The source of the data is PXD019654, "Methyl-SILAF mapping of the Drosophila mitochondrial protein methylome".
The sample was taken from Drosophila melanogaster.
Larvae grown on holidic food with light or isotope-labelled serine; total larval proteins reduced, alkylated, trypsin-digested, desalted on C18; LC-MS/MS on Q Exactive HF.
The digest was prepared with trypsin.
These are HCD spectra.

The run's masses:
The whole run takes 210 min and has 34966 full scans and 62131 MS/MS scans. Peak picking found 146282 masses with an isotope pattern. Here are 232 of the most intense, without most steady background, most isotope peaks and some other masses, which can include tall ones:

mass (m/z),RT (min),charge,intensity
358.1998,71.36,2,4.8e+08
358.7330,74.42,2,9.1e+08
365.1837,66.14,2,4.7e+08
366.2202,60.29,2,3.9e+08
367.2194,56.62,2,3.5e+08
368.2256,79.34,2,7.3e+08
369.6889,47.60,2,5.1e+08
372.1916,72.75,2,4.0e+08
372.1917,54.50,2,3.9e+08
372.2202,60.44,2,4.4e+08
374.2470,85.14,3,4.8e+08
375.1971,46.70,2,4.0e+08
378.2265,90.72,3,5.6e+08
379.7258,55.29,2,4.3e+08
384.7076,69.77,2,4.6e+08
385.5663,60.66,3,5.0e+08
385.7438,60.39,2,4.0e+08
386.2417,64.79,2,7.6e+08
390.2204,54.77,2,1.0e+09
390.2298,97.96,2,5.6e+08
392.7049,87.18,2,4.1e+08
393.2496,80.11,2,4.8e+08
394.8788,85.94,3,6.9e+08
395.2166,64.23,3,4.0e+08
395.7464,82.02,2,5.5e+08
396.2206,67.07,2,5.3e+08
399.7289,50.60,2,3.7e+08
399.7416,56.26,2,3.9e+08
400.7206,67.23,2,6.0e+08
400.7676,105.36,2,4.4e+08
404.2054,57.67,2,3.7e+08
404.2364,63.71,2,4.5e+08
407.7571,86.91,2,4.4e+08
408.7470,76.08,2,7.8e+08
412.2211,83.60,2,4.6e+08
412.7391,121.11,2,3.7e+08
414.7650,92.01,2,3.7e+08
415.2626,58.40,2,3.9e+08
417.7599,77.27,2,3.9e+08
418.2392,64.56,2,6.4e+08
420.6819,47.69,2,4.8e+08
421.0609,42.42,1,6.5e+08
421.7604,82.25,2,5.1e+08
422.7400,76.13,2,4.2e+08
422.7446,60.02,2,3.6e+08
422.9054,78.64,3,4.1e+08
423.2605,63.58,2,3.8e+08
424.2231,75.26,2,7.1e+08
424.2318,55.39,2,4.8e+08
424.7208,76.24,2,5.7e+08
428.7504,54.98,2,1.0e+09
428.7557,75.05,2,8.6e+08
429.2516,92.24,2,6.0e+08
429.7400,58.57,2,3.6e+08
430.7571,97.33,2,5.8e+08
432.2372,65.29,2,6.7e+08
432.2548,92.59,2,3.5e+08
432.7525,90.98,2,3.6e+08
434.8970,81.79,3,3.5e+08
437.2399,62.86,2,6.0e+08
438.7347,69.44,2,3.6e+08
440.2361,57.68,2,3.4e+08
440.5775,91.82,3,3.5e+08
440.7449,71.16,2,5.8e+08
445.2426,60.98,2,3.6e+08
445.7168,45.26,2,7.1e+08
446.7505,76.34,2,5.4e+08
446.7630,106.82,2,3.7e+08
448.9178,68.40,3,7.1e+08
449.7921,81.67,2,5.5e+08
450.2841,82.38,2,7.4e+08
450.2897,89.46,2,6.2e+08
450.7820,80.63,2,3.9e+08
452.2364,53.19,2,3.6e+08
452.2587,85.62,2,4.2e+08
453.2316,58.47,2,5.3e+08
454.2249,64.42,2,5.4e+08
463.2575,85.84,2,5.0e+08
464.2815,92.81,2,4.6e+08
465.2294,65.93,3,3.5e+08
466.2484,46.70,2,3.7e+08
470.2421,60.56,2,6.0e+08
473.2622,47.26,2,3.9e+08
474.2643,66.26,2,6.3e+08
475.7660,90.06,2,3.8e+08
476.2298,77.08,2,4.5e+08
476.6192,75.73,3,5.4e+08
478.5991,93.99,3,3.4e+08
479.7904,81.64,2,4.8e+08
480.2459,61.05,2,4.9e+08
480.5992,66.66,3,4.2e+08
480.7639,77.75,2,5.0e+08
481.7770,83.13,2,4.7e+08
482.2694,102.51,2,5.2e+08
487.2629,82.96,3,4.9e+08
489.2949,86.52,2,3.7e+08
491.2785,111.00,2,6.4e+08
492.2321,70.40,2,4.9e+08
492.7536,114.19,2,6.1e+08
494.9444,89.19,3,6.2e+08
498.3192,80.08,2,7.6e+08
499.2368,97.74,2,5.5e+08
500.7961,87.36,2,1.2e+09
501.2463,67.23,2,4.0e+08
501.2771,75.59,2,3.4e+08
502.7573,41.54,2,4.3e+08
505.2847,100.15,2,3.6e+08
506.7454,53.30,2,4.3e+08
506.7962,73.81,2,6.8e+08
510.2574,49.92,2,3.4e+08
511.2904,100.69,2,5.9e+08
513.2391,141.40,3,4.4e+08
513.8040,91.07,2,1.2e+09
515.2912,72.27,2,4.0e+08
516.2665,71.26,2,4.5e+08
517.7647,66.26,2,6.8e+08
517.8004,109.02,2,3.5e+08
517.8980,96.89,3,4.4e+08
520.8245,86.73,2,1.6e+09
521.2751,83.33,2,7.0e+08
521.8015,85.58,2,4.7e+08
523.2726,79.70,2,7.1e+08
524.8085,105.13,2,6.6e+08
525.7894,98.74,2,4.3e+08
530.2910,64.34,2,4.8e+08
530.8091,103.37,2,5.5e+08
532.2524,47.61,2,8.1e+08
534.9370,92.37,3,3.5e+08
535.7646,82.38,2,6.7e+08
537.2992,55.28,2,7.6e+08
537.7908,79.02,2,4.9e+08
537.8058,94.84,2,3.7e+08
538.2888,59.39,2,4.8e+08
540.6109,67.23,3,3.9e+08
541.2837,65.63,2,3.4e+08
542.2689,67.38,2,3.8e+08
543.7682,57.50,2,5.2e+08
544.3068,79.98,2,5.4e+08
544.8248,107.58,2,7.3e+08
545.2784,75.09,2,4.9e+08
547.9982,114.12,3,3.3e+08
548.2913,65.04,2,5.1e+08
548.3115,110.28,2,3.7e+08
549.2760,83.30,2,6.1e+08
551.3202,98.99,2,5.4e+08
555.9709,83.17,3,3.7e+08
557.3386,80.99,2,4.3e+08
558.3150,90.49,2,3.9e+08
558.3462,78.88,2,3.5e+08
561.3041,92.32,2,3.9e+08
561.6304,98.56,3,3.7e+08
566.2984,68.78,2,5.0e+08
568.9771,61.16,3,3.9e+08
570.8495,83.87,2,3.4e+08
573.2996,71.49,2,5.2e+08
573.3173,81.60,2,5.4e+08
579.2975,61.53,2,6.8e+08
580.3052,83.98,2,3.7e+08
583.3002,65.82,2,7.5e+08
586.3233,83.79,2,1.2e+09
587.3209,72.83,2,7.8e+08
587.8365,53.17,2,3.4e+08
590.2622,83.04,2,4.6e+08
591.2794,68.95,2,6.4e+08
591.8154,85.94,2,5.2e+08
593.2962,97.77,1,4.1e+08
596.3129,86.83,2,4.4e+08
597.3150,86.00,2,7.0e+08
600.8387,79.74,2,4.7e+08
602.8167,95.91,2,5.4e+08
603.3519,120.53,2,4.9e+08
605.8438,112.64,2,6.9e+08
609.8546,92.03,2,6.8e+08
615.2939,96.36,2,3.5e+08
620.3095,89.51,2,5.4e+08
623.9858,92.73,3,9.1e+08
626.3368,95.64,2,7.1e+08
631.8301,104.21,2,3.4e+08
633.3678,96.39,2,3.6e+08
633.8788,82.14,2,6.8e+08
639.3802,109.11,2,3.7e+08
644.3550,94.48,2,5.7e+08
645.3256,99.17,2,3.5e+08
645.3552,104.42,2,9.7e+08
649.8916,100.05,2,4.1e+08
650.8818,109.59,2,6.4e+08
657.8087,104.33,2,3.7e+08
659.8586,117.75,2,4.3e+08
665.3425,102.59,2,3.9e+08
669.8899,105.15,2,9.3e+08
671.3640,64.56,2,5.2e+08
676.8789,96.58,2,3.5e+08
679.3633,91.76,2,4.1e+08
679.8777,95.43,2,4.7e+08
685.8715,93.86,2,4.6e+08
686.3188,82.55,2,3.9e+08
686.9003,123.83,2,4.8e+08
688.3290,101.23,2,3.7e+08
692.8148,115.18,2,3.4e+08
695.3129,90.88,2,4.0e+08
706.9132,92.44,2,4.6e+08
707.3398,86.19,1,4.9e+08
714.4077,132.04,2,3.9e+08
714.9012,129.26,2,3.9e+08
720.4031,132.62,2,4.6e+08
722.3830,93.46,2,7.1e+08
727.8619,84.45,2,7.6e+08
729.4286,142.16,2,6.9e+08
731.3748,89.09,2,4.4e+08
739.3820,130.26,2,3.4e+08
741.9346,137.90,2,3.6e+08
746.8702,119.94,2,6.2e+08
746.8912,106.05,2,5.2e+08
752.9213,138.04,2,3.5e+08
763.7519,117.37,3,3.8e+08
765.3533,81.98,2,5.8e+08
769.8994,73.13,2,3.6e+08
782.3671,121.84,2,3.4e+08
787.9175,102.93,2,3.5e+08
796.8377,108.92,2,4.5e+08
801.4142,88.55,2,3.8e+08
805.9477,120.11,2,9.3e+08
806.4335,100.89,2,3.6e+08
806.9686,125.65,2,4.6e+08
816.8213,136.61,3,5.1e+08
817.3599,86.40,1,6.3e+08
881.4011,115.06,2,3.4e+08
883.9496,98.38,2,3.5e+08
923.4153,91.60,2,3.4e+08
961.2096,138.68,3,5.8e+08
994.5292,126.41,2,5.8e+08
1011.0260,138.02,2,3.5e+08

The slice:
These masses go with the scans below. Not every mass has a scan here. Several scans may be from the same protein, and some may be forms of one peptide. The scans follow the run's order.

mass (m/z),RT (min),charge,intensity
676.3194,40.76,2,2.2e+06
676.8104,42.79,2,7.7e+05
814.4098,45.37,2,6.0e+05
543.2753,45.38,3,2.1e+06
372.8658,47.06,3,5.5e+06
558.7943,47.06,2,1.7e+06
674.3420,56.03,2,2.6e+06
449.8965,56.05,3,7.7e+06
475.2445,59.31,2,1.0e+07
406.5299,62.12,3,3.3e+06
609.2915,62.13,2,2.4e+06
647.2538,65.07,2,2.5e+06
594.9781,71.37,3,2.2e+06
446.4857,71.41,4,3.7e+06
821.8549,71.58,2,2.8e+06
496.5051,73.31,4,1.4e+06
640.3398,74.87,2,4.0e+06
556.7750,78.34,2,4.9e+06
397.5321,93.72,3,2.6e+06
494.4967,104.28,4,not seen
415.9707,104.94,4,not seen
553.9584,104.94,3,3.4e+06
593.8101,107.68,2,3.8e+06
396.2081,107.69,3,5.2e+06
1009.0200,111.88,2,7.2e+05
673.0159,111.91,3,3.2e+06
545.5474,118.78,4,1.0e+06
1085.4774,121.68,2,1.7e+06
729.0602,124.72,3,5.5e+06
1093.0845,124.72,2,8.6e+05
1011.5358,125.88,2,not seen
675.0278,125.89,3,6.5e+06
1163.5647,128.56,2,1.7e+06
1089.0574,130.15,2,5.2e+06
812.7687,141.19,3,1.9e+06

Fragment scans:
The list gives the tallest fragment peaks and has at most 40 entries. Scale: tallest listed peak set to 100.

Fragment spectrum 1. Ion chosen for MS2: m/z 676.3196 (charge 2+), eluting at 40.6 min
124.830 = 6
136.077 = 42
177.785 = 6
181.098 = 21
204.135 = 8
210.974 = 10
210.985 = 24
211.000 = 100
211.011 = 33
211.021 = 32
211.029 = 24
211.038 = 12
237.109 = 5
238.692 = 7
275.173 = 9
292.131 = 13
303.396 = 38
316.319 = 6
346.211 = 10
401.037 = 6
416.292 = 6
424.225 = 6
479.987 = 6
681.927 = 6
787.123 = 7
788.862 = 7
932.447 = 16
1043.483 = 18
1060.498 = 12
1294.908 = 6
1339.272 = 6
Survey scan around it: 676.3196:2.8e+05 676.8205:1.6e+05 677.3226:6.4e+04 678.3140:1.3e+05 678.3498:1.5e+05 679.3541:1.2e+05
Candidate: YQQSNGNDVAAGK (90%)
What each peak is: 204.135 -> y2; 275.173 -> y3; 346.211 -> y4; 932.447 -> y10; 1060.498 -> y11; 292.131 -> b2; 1043.483 -> y11-NH3; 136.077 -> Y immonium

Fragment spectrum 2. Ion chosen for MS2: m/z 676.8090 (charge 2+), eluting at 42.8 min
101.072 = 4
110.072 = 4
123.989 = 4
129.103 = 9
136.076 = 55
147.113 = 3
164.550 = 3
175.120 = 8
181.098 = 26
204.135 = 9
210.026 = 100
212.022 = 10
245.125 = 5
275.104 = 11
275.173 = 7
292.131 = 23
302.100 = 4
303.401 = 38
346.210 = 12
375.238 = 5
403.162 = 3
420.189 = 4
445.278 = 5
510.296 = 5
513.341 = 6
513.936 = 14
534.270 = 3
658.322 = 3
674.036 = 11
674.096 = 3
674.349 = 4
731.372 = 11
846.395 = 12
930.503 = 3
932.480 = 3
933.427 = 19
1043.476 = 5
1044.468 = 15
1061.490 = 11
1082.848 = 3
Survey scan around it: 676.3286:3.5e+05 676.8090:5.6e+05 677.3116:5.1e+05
Compared with scan 1, the neutral mass is about 0.98 Da heavier. Shared peaks include that scan's b2, y2, y3 and y4. Moved by the same mass: scan 1's y10 to 933.427, y11 to 1061.490.
Candidate: YQQSN[Deamidated]GNDVAAGK (99%)
What each peak is: 147.113 -> y1; 204.135 -> y2; 275.173 -> y3; 346.210 -> y4; 445.278 -> y5; 674.349 -> y7; 731.372 -> y8; 846.395 -> y9; 933.427 -> y10; 1061.490 -> y11; 292.131 -> b2; 420.189 -> b3; 129.103 -> y1-H2O; 1043.476 -> y11-H2O; 1044.468 -> y11-NH3; 275.104 -> b2-NH3; 403.162 -> b3-NH3; 101.072 -> Q immonium; 136.076 -> Y immonium

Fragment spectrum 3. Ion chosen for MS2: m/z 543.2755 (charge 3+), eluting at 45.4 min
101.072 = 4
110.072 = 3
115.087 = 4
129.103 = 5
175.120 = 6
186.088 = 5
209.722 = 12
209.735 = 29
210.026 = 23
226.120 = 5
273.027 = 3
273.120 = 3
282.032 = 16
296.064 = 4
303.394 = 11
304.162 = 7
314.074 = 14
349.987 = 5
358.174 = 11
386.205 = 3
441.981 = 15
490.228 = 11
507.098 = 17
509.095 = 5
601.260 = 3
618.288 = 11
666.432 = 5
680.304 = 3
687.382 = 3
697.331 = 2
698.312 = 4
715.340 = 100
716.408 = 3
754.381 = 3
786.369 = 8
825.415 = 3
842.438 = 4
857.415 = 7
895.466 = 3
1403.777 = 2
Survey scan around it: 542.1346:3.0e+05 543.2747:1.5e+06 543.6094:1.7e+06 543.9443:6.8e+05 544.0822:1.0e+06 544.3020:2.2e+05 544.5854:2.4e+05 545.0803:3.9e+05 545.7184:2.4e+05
Candidate: QKELSGQAAPQGEER (99%)
What each peak is: 175.120 -> y1; 304.162 -> y2; 490.228 -> y4; 618.288 -> y5; 715.340 -> y6; 358.174 -> y6^2; 857.415 -> y8; 386.205 -> b3; 842.438 -> b8; 601.260 -> y5-NH3; 697.331 -> y6-H2O; 698.312 -> y6-NH3; 754.381 -> b7-NH3; 825.415 -> b8-NH3; 895.466 -> b9-H2O; 101.072 -> a1; 186.088 -> internal-GQ; 226.120 -> internal-PQ; 273.120 -> internal-SGQ

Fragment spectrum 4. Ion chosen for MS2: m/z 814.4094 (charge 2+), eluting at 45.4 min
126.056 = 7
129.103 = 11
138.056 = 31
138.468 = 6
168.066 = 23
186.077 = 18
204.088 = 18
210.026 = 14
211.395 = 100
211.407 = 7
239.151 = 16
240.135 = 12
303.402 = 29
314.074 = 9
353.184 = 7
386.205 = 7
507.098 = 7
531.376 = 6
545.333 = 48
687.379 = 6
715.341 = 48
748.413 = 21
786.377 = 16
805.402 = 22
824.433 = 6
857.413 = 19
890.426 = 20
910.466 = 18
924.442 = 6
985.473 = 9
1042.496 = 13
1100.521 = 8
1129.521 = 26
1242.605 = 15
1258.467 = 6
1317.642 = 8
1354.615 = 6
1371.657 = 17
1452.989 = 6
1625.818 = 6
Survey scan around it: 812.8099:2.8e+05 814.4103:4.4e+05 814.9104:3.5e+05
The same neutral mass as scan 3, in a different charge state and at about the same time. Shared peaks include scan 3's b3, y6 and y8.
Candidate: QKELSGQAAPQGEER (99%)
What each peak is: 715.341 -> y6; 786.377 -> y7; 857.413 -> y8; 985.473 -> y9; 1042.496 -> y10; 1129.521 -> y11; 1242.605 -> y12; 1371.657 -> y13; 386.205 -> b3; 239.151 -> b2-H2O; 240.135 -> b2-NH3; 824.433 -> b8-H2O; 805.402 -> prec-H2O^2

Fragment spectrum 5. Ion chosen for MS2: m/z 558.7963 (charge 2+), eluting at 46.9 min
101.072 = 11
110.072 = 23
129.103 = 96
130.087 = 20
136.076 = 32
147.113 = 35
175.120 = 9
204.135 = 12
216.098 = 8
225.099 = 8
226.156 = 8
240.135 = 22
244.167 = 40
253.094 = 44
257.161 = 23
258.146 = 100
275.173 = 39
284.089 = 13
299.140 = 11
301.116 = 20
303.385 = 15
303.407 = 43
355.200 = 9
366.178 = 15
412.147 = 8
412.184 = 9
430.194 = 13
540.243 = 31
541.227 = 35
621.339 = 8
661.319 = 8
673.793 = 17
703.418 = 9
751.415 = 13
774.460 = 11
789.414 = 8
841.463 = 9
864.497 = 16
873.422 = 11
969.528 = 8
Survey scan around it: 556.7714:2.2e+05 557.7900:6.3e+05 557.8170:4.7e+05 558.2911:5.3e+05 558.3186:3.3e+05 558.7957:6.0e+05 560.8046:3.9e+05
Candidate: DHLLQHEPK (99%)
What each peak is: 147.113 -> y1; 244.167 -> y2; 751.415 -> y6; 864.497 -> y7; 253.094 -> b2; 366.178 -> b3; 240.135 -> b4^2; 873.422 -> b7; 129.103 -> y1-H2O; 130.087 -> y1-NH3; 226.156 -> y2-H2O; 355.200 -> y3-H2O; 225.099 -> a2; 101.072 -> Q immonium; 110.072 -> H immonium

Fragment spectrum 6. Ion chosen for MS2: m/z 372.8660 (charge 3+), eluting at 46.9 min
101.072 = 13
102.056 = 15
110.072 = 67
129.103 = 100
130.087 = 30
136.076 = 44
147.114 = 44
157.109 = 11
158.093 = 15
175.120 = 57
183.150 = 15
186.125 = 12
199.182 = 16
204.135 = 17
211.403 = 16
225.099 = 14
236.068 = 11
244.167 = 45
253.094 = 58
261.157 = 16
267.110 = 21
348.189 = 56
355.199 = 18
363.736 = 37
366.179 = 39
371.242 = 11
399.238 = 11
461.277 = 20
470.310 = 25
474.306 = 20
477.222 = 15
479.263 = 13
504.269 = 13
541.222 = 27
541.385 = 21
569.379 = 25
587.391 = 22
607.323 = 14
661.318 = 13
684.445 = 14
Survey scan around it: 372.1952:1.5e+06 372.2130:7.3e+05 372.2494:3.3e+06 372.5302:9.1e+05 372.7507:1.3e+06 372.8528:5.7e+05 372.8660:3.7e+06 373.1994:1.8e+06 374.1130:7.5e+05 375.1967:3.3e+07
Same neutral mass as scan 5, at another charge and at about the same time. Shared peaks include scan 5's b2, b3, y1 and y2.
Candidate: DHLLQHEPK (99%)
What each peak is: 147.114 -> y1; 244.167 -> y2; 253.094 -> b2; 366.179 -> b3; 479.263 -> b4; 607.323 -> b5; 129.103 -> y1-H2O; 130.087 -> y1-NH3; 355.199 -> y3-H2O; 225.099 -> a2; 101.072 -> Q immonium; 102.056 -> E immonium; 110.072 -> H immonium

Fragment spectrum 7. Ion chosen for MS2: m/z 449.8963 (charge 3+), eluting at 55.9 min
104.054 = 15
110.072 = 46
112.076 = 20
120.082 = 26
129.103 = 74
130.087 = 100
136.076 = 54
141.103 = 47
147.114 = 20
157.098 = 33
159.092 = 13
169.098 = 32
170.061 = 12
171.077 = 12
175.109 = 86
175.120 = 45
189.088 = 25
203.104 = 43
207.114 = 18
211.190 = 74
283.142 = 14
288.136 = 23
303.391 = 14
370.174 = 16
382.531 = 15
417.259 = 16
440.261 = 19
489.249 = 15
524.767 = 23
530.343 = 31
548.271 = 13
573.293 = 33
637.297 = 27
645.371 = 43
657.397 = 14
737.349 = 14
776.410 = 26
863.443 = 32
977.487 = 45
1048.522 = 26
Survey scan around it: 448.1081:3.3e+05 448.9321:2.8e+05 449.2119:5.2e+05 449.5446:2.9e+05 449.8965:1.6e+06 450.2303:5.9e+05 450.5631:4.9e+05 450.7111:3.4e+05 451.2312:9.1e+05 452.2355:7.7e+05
Candidate: TTPANSMDLNKR (99%)
What each peak is: 175.120 -> y1; 417.259 -> y3; 530.343 -> y4; 645.371 -> y5; 776.410 -> y6; 863.443 -> y7; 977.487 -> y8; 489.249 -> y8^2; 1048.522 -> y9; 524.767 -> y9^2; 573.293 -> y10^2; 382.531 -> y10^3; 203.104 -> b2; 175.109 -> a2; 283.142 -> internal-PAN; 370.174 -> internal-PANS; 104.054 -> M immonium

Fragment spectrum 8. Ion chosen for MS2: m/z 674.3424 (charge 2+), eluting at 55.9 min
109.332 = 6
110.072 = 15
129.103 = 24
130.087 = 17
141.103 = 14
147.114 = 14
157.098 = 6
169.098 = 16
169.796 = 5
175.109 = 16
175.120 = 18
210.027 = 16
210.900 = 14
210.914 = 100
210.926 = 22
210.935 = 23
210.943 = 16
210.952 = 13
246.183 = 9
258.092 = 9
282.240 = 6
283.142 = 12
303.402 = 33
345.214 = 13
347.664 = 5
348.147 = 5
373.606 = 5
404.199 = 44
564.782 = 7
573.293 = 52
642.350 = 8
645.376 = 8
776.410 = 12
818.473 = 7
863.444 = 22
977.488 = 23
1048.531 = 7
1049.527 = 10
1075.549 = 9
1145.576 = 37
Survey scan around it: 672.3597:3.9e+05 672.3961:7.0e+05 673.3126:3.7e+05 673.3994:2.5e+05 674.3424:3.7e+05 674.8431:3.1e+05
Same neutral mass as scan 7, in a different charge state and at about the same time. Recurring here: that scan's y1, y5, y6, y7, y8, y9 and y10^2.
Candidate: TTPANSMDLNKR (99%)
What each peak is: 175.120 -> y1; 645.376 -> y5; 776.410 -> y6; 863.444 -> y7; 977.488 -> y8; 1048.531 -> y9; 1145.576 -> y10; 573.293 -> y10^2; 564.782 -> y10-NH3^2; 175.109 -> a2; 283.142 -> internal-PAN

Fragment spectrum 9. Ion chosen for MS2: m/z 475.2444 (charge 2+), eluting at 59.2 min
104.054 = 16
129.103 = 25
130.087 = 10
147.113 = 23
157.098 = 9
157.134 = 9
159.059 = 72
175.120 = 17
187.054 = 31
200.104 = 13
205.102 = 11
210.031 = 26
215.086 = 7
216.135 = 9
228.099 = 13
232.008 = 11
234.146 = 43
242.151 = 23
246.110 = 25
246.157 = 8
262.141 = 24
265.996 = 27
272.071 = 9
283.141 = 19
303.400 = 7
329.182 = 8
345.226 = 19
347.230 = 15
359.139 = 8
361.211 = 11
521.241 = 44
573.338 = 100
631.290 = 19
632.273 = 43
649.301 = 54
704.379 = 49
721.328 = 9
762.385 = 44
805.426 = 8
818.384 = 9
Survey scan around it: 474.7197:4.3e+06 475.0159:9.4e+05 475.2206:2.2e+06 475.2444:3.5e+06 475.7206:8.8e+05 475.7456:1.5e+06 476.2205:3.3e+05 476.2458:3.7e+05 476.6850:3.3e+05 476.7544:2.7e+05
Candidate: SGTMVEVAR (99%)
What each peak is: 175.120 -> y1; 246.157 -> y2; 345.226 -> y3; 573.338 -> y5; 704.379 -> y6; 805.426 -> y7; 246.110 -> b3; 228.099 -> b3-H2O; 359.139 -> b4-H2O; 104.054 -> M immonium

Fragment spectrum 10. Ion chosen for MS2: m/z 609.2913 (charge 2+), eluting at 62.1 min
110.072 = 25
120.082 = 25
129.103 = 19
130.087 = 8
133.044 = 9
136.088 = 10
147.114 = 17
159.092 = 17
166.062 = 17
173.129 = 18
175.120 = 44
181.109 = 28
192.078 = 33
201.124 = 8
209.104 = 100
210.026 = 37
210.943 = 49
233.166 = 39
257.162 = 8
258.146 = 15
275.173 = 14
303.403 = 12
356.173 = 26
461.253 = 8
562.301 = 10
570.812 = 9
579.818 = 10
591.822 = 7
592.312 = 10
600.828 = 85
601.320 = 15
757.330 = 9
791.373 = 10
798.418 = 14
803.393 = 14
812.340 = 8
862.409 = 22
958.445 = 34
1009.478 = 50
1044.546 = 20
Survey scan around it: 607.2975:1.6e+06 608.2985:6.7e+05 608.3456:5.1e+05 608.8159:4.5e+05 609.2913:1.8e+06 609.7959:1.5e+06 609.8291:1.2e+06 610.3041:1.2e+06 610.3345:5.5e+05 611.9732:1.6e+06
Candidate: AHFANDTWQK (99%)
What each peak is: 147.114 -> y1; 275.173 -> y2; 461.253 -> y3; 562.301 -> y4; 791.373 -> y6; 862.409 -> y7; 1009.478 -> y8; 209.104 -> b2; 356.173 -> b3; 757.330 -> b7; 129.103 -> y1-H2O; 130.087 -> y1-NH3; 257.162 -> y2-H2O; 258.146 -> y2-NH3; 181.109 -> a2; 110.072 -> H immonium; 120.082 -> F immonium; 159.092 -> W immonium

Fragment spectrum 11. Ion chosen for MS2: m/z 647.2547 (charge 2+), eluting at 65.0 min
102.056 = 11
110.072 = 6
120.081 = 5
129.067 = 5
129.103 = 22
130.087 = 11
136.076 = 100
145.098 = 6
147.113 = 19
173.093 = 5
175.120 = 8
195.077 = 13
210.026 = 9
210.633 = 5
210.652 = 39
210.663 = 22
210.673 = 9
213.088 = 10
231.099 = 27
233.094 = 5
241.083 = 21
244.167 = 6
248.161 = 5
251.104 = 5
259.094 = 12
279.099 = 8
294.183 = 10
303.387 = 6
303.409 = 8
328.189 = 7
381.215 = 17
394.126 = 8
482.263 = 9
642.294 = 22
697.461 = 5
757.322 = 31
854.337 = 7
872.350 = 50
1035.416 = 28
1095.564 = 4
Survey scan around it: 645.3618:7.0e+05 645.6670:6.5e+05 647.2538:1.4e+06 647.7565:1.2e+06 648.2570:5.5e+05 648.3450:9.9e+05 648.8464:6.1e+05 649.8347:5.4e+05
Candidate: EEYDDC[Carbamidomethyl]TSFK (99%)
What each peak is: 147.113 -> y1; 294.183 -> y2; 381.215 -> y3; 482.263 -> y4; 642.294 -> y5; 757.322 -> y6; 872.350 -> y7; 1035.416 -> y8; 259.094 -> b2; 129.103 -> y1-H2O; 130.087 -> y1-NH3; 854.337 -> y7-H2O; 241.083 -> b2-H2O; 102.056 -> a1; 231.099 -> a2; 251.104 -> internal-YD-CO; 279.099 -> internal-YD; 394.126 -> internal-YDD; 120.081 -> F immonium; 136.076 -> Y immonium

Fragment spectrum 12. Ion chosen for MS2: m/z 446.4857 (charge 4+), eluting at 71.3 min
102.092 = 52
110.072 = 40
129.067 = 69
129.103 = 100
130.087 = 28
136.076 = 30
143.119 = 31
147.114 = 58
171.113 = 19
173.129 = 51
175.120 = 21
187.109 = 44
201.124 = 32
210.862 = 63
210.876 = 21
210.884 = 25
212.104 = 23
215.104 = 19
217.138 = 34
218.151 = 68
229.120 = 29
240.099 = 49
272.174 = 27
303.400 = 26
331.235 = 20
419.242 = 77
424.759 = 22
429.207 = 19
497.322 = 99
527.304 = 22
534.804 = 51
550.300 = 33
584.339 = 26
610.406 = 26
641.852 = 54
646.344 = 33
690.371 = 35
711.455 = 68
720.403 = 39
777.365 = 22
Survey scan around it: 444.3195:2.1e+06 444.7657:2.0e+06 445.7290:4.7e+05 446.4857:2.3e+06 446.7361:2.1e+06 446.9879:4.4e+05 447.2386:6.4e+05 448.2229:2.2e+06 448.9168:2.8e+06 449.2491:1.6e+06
Candidate: EQSGVDVGYHTIPKPR (99%)
What each peak is: 175.120 -> y1; 272.174 -> y2; 497.322 -> y4; 610.406 -> y5; 711.455 -> y6; 424.759 -> y7^2; 534.804 -> y9^2; 584.339 -> y10^2; 641.852 -> y11^2; 240.099 -> b2-H2O; 110.072 -> H immonium; 136.076 -> Y immonium

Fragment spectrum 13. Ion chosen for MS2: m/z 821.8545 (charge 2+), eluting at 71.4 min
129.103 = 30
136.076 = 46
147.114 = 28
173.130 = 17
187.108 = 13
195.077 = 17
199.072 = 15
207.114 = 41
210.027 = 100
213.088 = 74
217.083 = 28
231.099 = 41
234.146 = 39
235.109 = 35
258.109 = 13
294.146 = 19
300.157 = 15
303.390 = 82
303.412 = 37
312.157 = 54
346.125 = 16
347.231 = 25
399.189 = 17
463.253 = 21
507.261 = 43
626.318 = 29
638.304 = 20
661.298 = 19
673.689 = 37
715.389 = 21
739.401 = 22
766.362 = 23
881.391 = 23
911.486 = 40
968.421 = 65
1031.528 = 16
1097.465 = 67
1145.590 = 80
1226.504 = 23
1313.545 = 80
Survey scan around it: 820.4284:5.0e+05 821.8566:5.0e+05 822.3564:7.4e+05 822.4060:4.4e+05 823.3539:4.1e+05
Candidate: ETVSEESDQMC[Carbamidomethyl]LSK (99%)
What each peak is: 147.114 -> y1; 234.146 -> y2; 347.231 -> y3; 507.261 -> y4; 638.304 -> y5; 766.362 -> y6; 881.391 -> y7; 968.421 -> y8; 1097.465 -> y9; 1226.504 -> y10; 1313.545 -> y11; 231.099 -> b2; 129.103 -> y1-H2O; 213.088 -> b2-H2O; 312.157 -> b3-H2O; 399.189 -> b4-H2O; 187.108 -> internal-VS; 199.072 -> internal-SE-H2O; 217.083 -> internal-SE; 346.125 -> internal-SEE

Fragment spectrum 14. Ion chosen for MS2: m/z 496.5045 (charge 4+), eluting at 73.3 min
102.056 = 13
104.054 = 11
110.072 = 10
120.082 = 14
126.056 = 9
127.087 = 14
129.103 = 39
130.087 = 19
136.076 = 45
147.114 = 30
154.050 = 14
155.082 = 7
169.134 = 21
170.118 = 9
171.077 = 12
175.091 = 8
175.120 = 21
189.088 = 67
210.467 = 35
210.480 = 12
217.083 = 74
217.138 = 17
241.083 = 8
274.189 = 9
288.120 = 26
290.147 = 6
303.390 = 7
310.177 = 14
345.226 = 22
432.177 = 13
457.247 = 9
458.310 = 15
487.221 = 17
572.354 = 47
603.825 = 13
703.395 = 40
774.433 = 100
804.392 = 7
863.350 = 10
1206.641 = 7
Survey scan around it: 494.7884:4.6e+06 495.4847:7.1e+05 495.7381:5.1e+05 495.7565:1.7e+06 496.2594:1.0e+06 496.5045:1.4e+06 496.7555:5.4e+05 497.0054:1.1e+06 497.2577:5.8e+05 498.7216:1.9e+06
Candidate: IMGPNYTPGKKEDLYEK (60%) or other (40%)
What each peak is: 147.114 -> y1; 1206.641 -> y10; 603.825 -> y10^2; 129.103 -> y1-H2O; 130.087 -> y1-NH3; 217.138 -> a2; 102.056 -> E immonium; 104.054 -> M immonium; 136.076 -> Y immonium

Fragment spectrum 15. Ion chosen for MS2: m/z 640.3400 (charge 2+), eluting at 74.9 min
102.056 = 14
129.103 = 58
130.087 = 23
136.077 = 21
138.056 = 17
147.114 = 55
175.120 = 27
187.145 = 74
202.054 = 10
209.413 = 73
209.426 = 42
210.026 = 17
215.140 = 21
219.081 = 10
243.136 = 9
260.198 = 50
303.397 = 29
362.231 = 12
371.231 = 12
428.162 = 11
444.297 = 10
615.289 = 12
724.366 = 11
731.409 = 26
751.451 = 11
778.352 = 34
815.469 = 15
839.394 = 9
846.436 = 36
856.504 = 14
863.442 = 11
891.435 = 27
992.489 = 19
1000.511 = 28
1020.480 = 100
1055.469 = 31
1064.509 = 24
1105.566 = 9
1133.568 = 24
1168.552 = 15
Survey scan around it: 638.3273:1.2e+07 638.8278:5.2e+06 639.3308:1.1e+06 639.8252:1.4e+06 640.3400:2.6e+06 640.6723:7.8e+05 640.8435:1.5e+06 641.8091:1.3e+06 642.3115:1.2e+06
Candidate: RNENTYLELK (99%)
What each peak is: 147.114 -> y1; 260.198 -> y2; 615.289 -> b5; 778.352 -> b6; 891.435 -> b7; 1020.480 -> b8; 1133.568 -> b9; 129.103 -> y1-H2O; 130.087 -> y1-NH3; 371.231 -> y3-H2O; 1105.566 -> y9-H2O; 863.442 -> a7; 992.489 -> a8; 102.056 -> E immonium; 136.077 -> Y immonium

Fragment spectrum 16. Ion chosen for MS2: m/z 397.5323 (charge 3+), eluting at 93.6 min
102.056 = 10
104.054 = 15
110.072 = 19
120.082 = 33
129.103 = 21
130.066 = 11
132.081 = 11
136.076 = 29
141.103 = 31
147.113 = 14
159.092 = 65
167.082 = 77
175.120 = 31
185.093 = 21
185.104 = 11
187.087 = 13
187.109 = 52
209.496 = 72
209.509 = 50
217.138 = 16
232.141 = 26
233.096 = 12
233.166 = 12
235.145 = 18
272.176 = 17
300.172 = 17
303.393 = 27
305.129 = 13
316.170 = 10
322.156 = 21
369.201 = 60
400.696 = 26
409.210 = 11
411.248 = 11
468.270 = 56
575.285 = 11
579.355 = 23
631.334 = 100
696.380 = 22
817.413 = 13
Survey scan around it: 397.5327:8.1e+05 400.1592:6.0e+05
Candidate: EMLWYVHGR (99%)
What each peak is: 175.120 -> y1; 232.141 -> y2; 369.201 -> y3; 185.104 -> y3^2; 468.270 -> y4; 631.334 -> y5; 316.170 -> y5^2; 817.413 -> y6; 409.210 -> y6^2; 400.696 -> y6-NH3^2; 102.056 -> a1; 233.096 -> a2; 272.176 -> internal-LW-CO; 300.172 -> internal-LW; 104.054 -> M immonium; 110.072 -> H immonium; 136.076 -> Y immonium; 159.092 -> W immonium

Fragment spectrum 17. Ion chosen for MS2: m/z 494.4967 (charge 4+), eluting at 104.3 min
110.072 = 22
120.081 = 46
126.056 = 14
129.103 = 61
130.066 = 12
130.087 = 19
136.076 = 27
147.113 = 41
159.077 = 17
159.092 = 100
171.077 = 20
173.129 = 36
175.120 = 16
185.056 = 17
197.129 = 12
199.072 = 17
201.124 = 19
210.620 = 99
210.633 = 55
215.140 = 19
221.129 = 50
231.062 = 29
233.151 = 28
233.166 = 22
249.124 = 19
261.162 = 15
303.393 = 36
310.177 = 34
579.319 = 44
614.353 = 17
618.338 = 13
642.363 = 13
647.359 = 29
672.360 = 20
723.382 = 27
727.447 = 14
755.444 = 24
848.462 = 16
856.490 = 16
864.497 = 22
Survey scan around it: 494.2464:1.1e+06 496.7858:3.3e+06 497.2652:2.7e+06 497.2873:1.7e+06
Candidate: ESLDDAWAIRPC[Carbamidomethyl]HLYK at M+1 (90%)
What each peak is: 147.113 -> y1; 310.177 -> y2; 579.319 -> y9^2; 672.360 -> y10^2; 129.103 -> y1-H2O; 130.087 -> y1-NH3; 199.072 -> b2-H2O; 110.072 -> H immonium; 136.076 -> Y immonium; 159.092 -> W immonium

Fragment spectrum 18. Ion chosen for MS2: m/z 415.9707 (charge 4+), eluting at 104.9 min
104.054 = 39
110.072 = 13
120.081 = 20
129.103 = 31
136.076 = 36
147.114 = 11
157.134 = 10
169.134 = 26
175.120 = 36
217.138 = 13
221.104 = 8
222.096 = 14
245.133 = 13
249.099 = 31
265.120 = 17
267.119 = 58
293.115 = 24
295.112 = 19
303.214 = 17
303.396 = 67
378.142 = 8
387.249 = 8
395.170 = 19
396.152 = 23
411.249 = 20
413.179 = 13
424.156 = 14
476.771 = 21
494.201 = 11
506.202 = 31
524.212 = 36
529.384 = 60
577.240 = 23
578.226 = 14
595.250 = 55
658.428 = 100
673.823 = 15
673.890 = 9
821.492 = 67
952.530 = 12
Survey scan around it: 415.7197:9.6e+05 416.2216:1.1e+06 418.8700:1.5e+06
Candidate: EHEQALMYEILKR at M+1 (99%)
What each peak is: 175.120 -> y1; 303.214 -> y2; 529.384 -> y4; 658.428 -> y5; 821.492 -> y6; 411.249 -> y6^2; 952.530 -> y7; 476.771 -> y7^2; 396.152 -> b3; 524.212 -> b4; 595.250 -> b5; 249.099 -> b2-H2O; 378.142 -> b3-H2O; 506.202 -> b4-H2O; 577.240 -> b5-H2O; 578.226 -> b5-NH3; 217.138 -> internal-LM-CO; 245.133 -> internal-LM; 265.120 -> internal-YE-CO; 267.119 -> internal-MY-CO; 293.115 -> internal-YE; 295.112 -> internal-MY; 395.170 -> internal-HEQ; 424.156 -> internal-MYE; 104.054 -> M immonium; 110.072 -> H immonium; 136.076 -> Y immonium

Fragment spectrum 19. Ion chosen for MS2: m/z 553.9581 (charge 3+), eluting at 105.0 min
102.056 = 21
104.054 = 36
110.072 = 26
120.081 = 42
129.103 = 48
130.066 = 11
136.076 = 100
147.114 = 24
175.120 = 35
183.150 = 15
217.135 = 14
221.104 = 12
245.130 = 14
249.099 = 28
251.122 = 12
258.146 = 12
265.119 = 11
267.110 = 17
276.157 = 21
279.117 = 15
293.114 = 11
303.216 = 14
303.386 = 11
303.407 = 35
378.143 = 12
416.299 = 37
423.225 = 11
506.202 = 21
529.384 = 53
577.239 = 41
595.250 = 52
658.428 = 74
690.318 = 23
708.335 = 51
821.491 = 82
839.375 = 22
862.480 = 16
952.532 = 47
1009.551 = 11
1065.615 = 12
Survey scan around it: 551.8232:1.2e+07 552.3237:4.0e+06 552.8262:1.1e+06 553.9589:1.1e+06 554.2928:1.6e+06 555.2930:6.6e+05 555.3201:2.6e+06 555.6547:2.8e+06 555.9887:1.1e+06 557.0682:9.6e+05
Candidate: EHEQALMYEILKR (99%)
What each peak is: 175.120 -> y1; 303.216 -> y2; 416.299 -> y3; 529.384 -> y4; 658.428 -> y5; 821.491 -> y6; 952.532 -> y7; 1065.615 -> y8; 267.110 -> b2; 595.250 -> b5; 708.335 -> b6; 839.375 -> b7; 249.099 -> b2-H2O; 378.143 -> b3-H2O; 506.202 -> b4-H2O; 577.239 -> b5-H2O; 690.318 -> b6-H2O; 102.056 -> a1; 265.119 -> internal-YE-CO; 293.114 -> internal-YE; 104.054 -> M immonium; 110.072 -> H immonium; 136.076 -> Y immonium

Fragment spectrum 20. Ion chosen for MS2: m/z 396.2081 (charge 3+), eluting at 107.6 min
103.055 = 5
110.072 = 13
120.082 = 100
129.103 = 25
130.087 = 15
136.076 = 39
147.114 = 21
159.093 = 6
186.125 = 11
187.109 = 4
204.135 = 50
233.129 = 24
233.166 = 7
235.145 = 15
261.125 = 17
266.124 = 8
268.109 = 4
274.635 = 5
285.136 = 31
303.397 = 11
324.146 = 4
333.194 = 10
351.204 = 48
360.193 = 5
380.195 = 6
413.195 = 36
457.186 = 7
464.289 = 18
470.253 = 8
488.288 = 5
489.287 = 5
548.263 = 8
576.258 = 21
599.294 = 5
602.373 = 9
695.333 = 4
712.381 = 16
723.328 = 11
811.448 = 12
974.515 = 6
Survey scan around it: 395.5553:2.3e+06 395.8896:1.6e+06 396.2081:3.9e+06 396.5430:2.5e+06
Candidate: FHQYFIFGK (99%)
What each peak is: 147.114 -> y1; 204.135 -> y2; 351.204 -> y3; 464.289 -> y4; 285.136 -> b2; 413.195 -> b3; 576.258 -> b4; 723.328 -> b5; 129.103 -> y1-H2O; 130.087 -> y1-NH3; 186.125 -> y2-H2O; 187.109 -> y2-NH3; 548.263 -> a4; 695.333 -> a5; 266.124 -> internal-HQ; 110.072 -> H immonium; 120.082 -> F immonium; 136.076 -> Y immonium
Likely also present: LPYVLEHWK, charge 3, m/z 395.56; its peaks: 333.194 -> y2; 470.253 -> y3; 599.294 -> y4; 712.381 -> y5; 811.448 -> y6; 974.515 -> y7

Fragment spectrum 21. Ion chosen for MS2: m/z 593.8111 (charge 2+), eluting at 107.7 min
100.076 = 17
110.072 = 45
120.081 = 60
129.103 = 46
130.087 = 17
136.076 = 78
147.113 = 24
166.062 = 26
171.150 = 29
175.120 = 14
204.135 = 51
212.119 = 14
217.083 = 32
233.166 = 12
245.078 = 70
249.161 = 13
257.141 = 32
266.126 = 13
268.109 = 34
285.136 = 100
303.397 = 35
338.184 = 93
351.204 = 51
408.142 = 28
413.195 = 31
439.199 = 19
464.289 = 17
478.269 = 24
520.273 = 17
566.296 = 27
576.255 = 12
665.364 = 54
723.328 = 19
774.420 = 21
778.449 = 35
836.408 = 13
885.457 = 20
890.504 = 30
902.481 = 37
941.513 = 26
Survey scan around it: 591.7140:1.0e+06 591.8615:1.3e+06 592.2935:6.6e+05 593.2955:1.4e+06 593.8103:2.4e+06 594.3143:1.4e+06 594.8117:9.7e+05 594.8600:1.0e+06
The same neutral mass as scan 20, at another charge and at about the same time. The peaks in common include that scan's b2, b3, b4, b5, y1, y2, y3 and y4.
Candidate: FHQYFIFGK (99%)
What each peak is: 147.113 -> y1; 204.135 -> y2; 351.204 -> y3; 464.289 -> y4; 774.420 -> y6; 902.481 -> y7; 520.273 -> y8^2; 285.136 -> b2; 413.195 -> b3; 576.255 -> b4; 723.328 -> b5; 836.408 -> b6; 129.103 -> y1-H2O; 130.087 -> y1-NH3; 885.457 -> y7-NH3; 257.141 -> a2; 266.126 -> internal-HQ; 439.199 -> internal-QYF; 110.072 -> H immonium; 120.081 -> F immonium; 136.076 -> Y immonium
Likely also present: DEYLVLDYR, charge 2, m/z 593.30; its peaks: 175.120 -> y1; 245.078 -> b2; 338.184 -> y2; 408.142 -> b3; 566.296 -> y4; 665.364 -> y5; 778.449 -> y6; 941.513 -> y7

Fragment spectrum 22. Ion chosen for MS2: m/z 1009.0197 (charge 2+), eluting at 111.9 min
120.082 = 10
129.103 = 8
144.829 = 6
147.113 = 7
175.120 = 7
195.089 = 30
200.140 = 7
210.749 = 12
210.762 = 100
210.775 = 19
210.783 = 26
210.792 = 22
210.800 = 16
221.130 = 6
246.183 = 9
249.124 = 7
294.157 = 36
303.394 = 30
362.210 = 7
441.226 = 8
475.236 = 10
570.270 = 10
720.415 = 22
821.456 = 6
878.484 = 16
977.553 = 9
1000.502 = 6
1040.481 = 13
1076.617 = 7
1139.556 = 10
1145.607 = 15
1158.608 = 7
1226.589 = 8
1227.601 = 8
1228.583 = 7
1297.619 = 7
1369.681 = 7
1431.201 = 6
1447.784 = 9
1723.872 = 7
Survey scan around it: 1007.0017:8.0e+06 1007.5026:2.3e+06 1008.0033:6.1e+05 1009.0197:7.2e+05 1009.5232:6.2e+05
Candidate: GHVFEENQVVGTPMFVVK (99%)
What each peak is: 147.113 -> y1; 246.183 -> y2; 720.415 -> y6; 821.456 -> y7; 878.484 -> y8; 977.553 -> y9; 1076.617 -> y10; 1723.872 -> y15; 195.089 -> b2; 294.157 -> b3; 441.226 -> b4; 570.270 -> b5; 1040.481 -> b9; 1139.556 -> b10; 1297.619 -> b12; 129.103 -> y1-H2O; 1000.502 -> prec-NH3^2; 475.236 -> internal-PMFV; 120.082 -> F immonium

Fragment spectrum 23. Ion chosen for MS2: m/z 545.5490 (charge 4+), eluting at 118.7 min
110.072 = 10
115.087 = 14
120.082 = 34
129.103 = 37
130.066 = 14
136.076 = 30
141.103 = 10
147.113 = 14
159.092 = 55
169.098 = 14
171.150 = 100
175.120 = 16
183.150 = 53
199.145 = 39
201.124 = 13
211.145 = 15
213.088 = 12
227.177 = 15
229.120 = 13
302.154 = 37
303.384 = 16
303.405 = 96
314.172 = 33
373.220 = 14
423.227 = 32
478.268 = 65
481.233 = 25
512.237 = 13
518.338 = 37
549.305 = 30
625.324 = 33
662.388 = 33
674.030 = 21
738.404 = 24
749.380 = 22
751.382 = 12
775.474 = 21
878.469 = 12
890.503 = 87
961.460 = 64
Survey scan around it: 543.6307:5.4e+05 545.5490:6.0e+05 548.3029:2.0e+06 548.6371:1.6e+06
Candidate: KKPPLDWAAPLPDWMEKR at M+1 (60%) or other (40%)
What each peak is: 175.120 -> y1; 749.380 -> y5; 961.460 -> y7; 481.233 -> y7^2; 129.103 -> b2^2; 662.388 -> b6-NH3; 423.227 -> internal-PPLD; 159.092 -> W immonium

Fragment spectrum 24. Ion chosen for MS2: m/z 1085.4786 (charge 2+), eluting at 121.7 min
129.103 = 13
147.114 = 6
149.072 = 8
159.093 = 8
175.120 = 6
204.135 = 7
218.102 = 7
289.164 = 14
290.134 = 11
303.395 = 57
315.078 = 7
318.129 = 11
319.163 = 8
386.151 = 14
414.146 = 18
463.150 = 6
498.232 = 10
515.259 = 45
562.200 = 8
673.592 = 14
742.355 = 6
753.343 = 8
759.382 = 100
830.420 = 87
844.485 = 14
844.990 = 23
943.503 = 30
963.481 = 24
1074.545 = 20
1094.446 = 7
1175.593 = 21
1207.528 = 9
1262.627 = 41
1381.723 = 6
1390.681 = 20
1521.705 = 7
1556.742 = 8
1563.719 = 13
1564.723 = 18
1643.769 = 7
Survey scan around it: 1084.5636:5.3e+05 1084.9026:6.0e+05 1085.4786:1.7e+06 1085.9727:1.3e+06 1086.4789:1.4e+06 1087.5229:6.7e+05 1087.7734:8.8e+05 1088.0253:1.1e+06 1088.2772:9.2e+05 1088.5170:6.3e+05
Candidate: WMEDSMQSTMIAPFPENR (99%)
What each peak is: 175.120 -> y1; 289.164 -> y2; 515.259 -> y4; 759.382 -> y6; 830.420 -> y7; 943.503 -> y8; 1074.545 -> y9; 1175.593 -> y10; 1262.627 -> y11; 1390.681 -> y12; 318.129 -> b2; 562.200 -> b4; 498.232 -> y4-NH3; 742.355 -> y6-NH3; 290.134 -> a2; 463.150 -> internal-MEDS; 159.093 -> W immonium

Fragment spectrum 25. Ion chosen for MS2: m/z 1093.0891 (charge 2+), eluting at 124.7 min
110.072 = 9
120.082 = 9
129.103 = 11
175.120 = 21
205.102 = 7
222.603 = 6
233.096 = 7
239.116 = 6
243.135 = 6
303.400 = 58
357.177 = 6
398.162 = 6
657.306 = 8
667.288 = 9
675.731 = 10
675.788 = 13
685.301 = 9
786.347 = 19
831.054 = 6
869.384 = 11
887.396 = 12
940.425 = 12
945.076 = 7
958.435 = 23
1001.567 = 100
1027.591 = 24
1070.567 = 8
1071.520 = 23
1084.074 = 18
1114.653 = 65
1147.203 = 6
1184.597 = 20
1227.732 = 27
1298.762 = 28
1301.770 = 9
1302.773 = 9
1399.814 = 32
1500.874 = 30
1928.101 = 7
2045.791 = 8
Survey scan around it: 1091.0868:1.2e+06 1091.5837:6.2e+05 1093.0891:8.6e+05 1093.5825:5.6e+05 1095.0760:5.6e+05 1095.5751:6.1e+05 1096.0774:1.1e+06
Candidate: TMLDSHTTAILPLSSSELIR (90%)
What each peak is: 175.120 -> y1; 1001.567 -> y9; 1114.653 -> y10; 1227.732 -> y11; 1298.762 -> y12; 1399.814 -> y13; 1500.874 -> y14; 233.096 -> b2; 685.301 -> b6; 786.347 -> b7; 887.396 -> b8; 958.435 -> b9; 1071.520 -> b10; 1184.597 -> b11; 667.288 -> b6-H2O; 869.384 -> b8-H2O; 940.425 -> b9-H2O; 205.102 -> a2; 657.306 -> a6; 1084.074 -> prec-H2O^2; 239.116 -> internal-HT; 243.135 -> internal-EL; 110.072 -> H immonium

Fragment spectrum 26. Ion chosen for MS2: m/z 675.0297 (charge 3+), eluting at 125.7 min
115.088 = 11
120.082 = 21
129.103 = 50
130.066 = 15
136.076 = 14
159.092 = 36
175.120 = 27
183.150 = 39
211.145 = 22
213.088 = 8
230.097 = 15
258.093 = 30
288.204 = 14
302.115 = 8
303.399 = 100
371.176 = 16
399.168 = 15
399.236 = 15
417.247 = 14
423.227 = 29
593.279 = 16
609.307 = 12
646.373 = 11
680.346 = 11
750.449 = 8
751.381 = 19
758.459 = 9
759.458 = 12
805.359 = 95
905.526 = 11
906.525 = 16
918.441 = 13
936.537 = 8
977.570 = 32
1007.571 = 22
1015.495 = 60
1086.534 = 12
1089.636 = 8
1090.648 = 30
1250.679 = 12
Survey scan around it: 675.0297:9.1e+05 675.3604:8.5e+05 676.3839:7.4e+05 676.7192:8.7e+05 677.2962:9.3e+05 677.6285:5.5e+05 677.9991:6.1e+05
Candidate: KKPPLDWAAPLPDWMEK at M+1 (90%)
What each peak is: 593.279 -> y4; 805.359 -> y6; 918.441 -> y7; 1015.495 -> y8; 1086.534 -> y9; 129.103 -> b2^2; 936.537 -> b8; 1007.571 -> b9; 399.168 -> internal-PDW; 423.227 -> internal-PPLD; 609.307 -> internal-PPLDW; 680.346 -> internal-PPLDWA; 159.092 -> W immonium

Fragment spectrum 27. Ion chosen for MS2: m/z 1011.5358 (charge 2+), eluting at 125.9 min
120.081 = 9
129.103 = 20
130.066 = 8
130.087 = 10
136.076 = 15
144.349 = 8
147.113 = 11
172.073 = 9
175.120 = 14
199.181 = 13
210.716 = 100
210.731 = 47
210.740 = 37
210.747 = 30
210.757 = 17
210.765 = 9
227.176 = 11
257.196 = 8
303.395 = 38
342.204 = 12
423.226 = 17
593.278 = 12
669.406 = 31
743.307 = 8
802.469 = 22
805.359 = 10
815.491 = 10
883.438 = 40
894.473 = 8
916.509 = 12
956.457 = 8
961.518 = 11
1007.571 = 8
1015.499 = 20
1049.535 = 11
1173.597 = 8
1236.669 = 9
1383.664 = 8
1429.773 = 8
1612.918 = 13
Candidate: KKPPLDWAAPLPDWMEK (90%)
What each peak is: 147.113 -> y1; 593.278 -> y4; 805.359 -> y6; 1015.499 -> y8; 883.438 -> y15^2; 257.196 -> b2; 1007.571 -> b9; 129.103 -> y1-H2O; 130.087 -> y1-NH3

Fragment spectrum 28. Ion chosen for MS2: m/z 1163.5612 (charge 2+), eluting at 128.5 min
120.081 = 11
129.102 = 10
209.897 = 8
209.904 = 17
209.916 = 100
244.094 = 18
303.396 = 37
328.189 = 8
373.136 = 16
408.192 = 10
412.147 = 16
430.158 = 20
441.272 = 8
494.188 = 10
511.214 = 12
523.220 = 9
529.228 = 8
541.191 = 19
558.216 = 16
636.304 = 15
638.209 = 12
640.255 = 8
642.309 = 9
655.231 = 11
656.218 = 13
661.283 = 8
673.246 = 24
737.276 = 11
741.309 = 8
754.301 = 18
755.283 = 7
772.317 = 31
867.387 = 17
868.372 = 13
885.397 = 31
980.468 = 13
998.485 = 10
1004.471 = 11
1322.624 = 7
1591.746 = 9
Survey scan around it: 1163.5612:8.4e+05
Candidate: KIWC[Carbamidomethyl]FGPDGTGPNFILDC[Carbamidomethyl]TK (90%)
What each peak is: 408.192 -> y3; 523.220 -> y4; 636.304 -> y5; 1591.746 -> y15; 1004.471 -> b8; 129.102 -> y1-H2O; 120.081 -> F immonium

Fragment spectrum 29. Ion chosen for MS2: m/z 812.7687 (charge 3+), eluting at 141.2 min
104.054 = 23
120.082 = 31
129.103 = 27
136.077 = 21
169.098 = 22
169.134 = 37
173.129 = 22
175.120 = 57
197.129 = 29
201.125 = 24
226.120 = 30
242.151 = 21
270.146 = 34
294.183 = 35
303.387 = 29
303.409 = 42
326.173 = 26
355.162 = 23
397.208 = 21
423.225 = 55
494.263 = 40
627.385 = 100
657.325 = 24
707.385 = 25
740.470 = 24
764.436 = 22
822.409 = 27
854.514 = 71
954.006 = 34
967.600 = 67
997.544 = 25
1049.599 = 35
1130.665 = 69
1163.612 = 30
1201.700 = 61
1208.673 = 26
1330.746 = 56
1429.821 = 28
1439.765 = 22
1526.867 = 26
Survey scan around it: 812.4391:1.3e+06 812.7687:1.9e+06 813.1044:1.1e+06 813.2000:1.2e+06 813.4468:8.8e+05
Candidate: ISSLQPQELYIELVDFAGEKR at M+1 (85%) or other (15%)
What each peak is: 175.120 -> y1; 707.385 -> y6; 822.409 -> y7; 1163.612 -> y10; 1439.765 -> y12; 954.006 -> y16^2; 201.125 -> b2; 270.146 -> b3-H2O; 173.129 -> a2; 355.162 -> internal-PQE; 120.082 -> F immonium; 136.077 -> Y immonium

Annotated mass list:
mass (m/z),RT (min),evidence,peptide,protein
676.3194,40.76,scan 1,YQQSNGNDVAAGK,Synaptic plasticity regulator PANTS (Q4QPU3)
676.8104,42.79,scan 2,YQQSN[Deamidated]GNDVAAGK,Synaptic plasticity regulator PANTS (Q4QPU3)
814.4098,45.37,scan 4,QKELSGQAAPQGEER,Synaptic plasticity regulator PANTS (Q4QPU3)
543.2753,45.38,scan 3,QKELSGQAAPQGEER,Synaptic plasticity regulator PANTS (Q4QPU3)
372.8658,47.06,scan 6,DHLLQHEPK,GH08048p (Q9V9W4)
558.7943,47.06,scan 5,DHLLQHEPK,GH08048p (Q9V9W4)
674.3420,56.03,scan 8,TTPANSMDLNKR,GH08048p (Q9V9W4)
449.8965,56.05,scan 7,TTPANSMDLNKR,GH08048p (Q9V9W4)
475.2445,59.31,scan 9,SGTMVEVAR,GH08048p (Q9V9W4)
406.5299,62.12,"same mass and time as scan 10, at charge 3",AHFANDTWQK,Synaptic plasticity regulator PANTS (Q4QPU3)
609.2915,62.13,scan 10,AHFANDTWQK,Synaptic plasticity regulator PANTS (Q4QPU3)
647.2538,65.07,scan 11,EEYDDC[Carbamidomethyl]TSFK,Synaptic plasticity regulator PANTS (Q4QPU3)
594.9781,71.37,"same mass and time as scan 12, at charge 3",EQSGVDVGYHTIPKPR,GH08048p (Q9V9W4)
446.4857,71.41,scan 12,EQSGVDVGYHTIPKPR,GH08048p (Q9V9W4)
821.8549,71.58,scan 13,ETVSEESDQMC[Carbamidomethyl]LSK,eEF2
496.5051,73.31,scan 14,IMGPNYTPGKKEDLYEK (uncertain),"eEF2, if the peptide is right"
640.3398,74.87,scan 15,RNENTYLELK,Synaptic plasticity regulator PANTS (Q4QPU3)
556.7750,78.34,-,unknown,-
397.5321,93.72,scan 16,EMLWYVHGR,GH08048p (Q9V9W4)
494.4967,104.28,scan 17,ESLDDAWAIRPC[Carbamidomethyl]HLYK at M+1,Synaptic plasticity regulator PANTS (Q4QPU3)
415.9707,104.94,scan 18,EHEQALMYEILKR at M+1,GH08048p (Q9V9W4)
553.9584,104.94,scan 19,EHEQALMYEILKR,GH08048p (Q9V9W4)
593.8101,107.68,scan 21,FHQYFIFGK,Synaptic plasticity regulator PANTS (Q4QPU3)
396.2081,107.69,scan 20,FHQYFIFGK,Synaptic plasticity regulator PANTS (Q4QPU3)
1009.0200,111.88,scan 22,GHVFEENQVVGTPMFVVK,eEF2
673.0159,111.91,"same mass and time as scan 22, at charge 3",GHVFEENQVVGTPMFVVK,eEF2
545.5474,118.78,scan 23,KKPPLDWAAPLPDWMEKR at M+1 (uncertain),"Synaptic plasticity regulator PANTS (Q4QPU3), if the peptide is right"
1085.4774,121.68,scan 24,WMEDSMQSTMIAPFPENR,GH08048p (Q9V9W4)
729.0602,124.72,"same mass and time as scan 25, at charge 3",TMLDSHTTAILPLSSSELIR,GH08048p (Q9V9W4)
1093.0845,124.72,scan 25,TMLDSHTTAILPLSSSELIR,GH08048p (Q9V9W4)
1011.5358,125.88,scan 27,KKPPLDWAAPLPDWMEK,Synaptic plasticity regulator PANTS (Q4QPU3)
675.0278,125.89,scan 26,KKPPLDWAAPLPDWMEK at M+1,Synaptic plasticity regulator PANTS (Q4QPU3)
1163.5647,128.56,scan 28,KIWC[Carbamidomethyl]FGPDGTGPNFILDC[Carbamidomethyl]TK,eEF2
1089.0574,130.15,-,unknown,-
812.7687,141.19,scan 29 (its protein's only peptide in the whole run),ISSLQPQELYIELVDFAGEKR at M+1,"Uncharacterized protein, isoform B (A0A0B4K7T3) (rests on one peptide)"

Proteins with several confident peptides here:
- Scans 1, 2, 3, 4, 10, 11, 15, 17, 20, 21, 26 and 27: 8 peptides of Synaptic plasticity regulator PANTS (Dmel\CG15908, Q4QPU3). These scans cover residues 17-42, 45-53, 70-82, 98-107 and 109-150 of its 156 residues. Scan 23 may belong here too.
- Scans 5, 6, 7, 8, 9, 12, 16, 18, 19, 24 and 25: 8 peptides of GH08048p (Dmel\CG1774, Q9V9W4). These scans cover residues 58-66, 70-94, 102-121, 279-303, 311-328 and 435-443 of its 472 residues.
- Scans 13, 22 and 28: 3 peptides of Eukaryotic translation elongation factor 2 (eEF2, P13060). These scans cover residues 567-580, 634-653 and 754-771 of its 844 residues. Scan 14 may belong here too.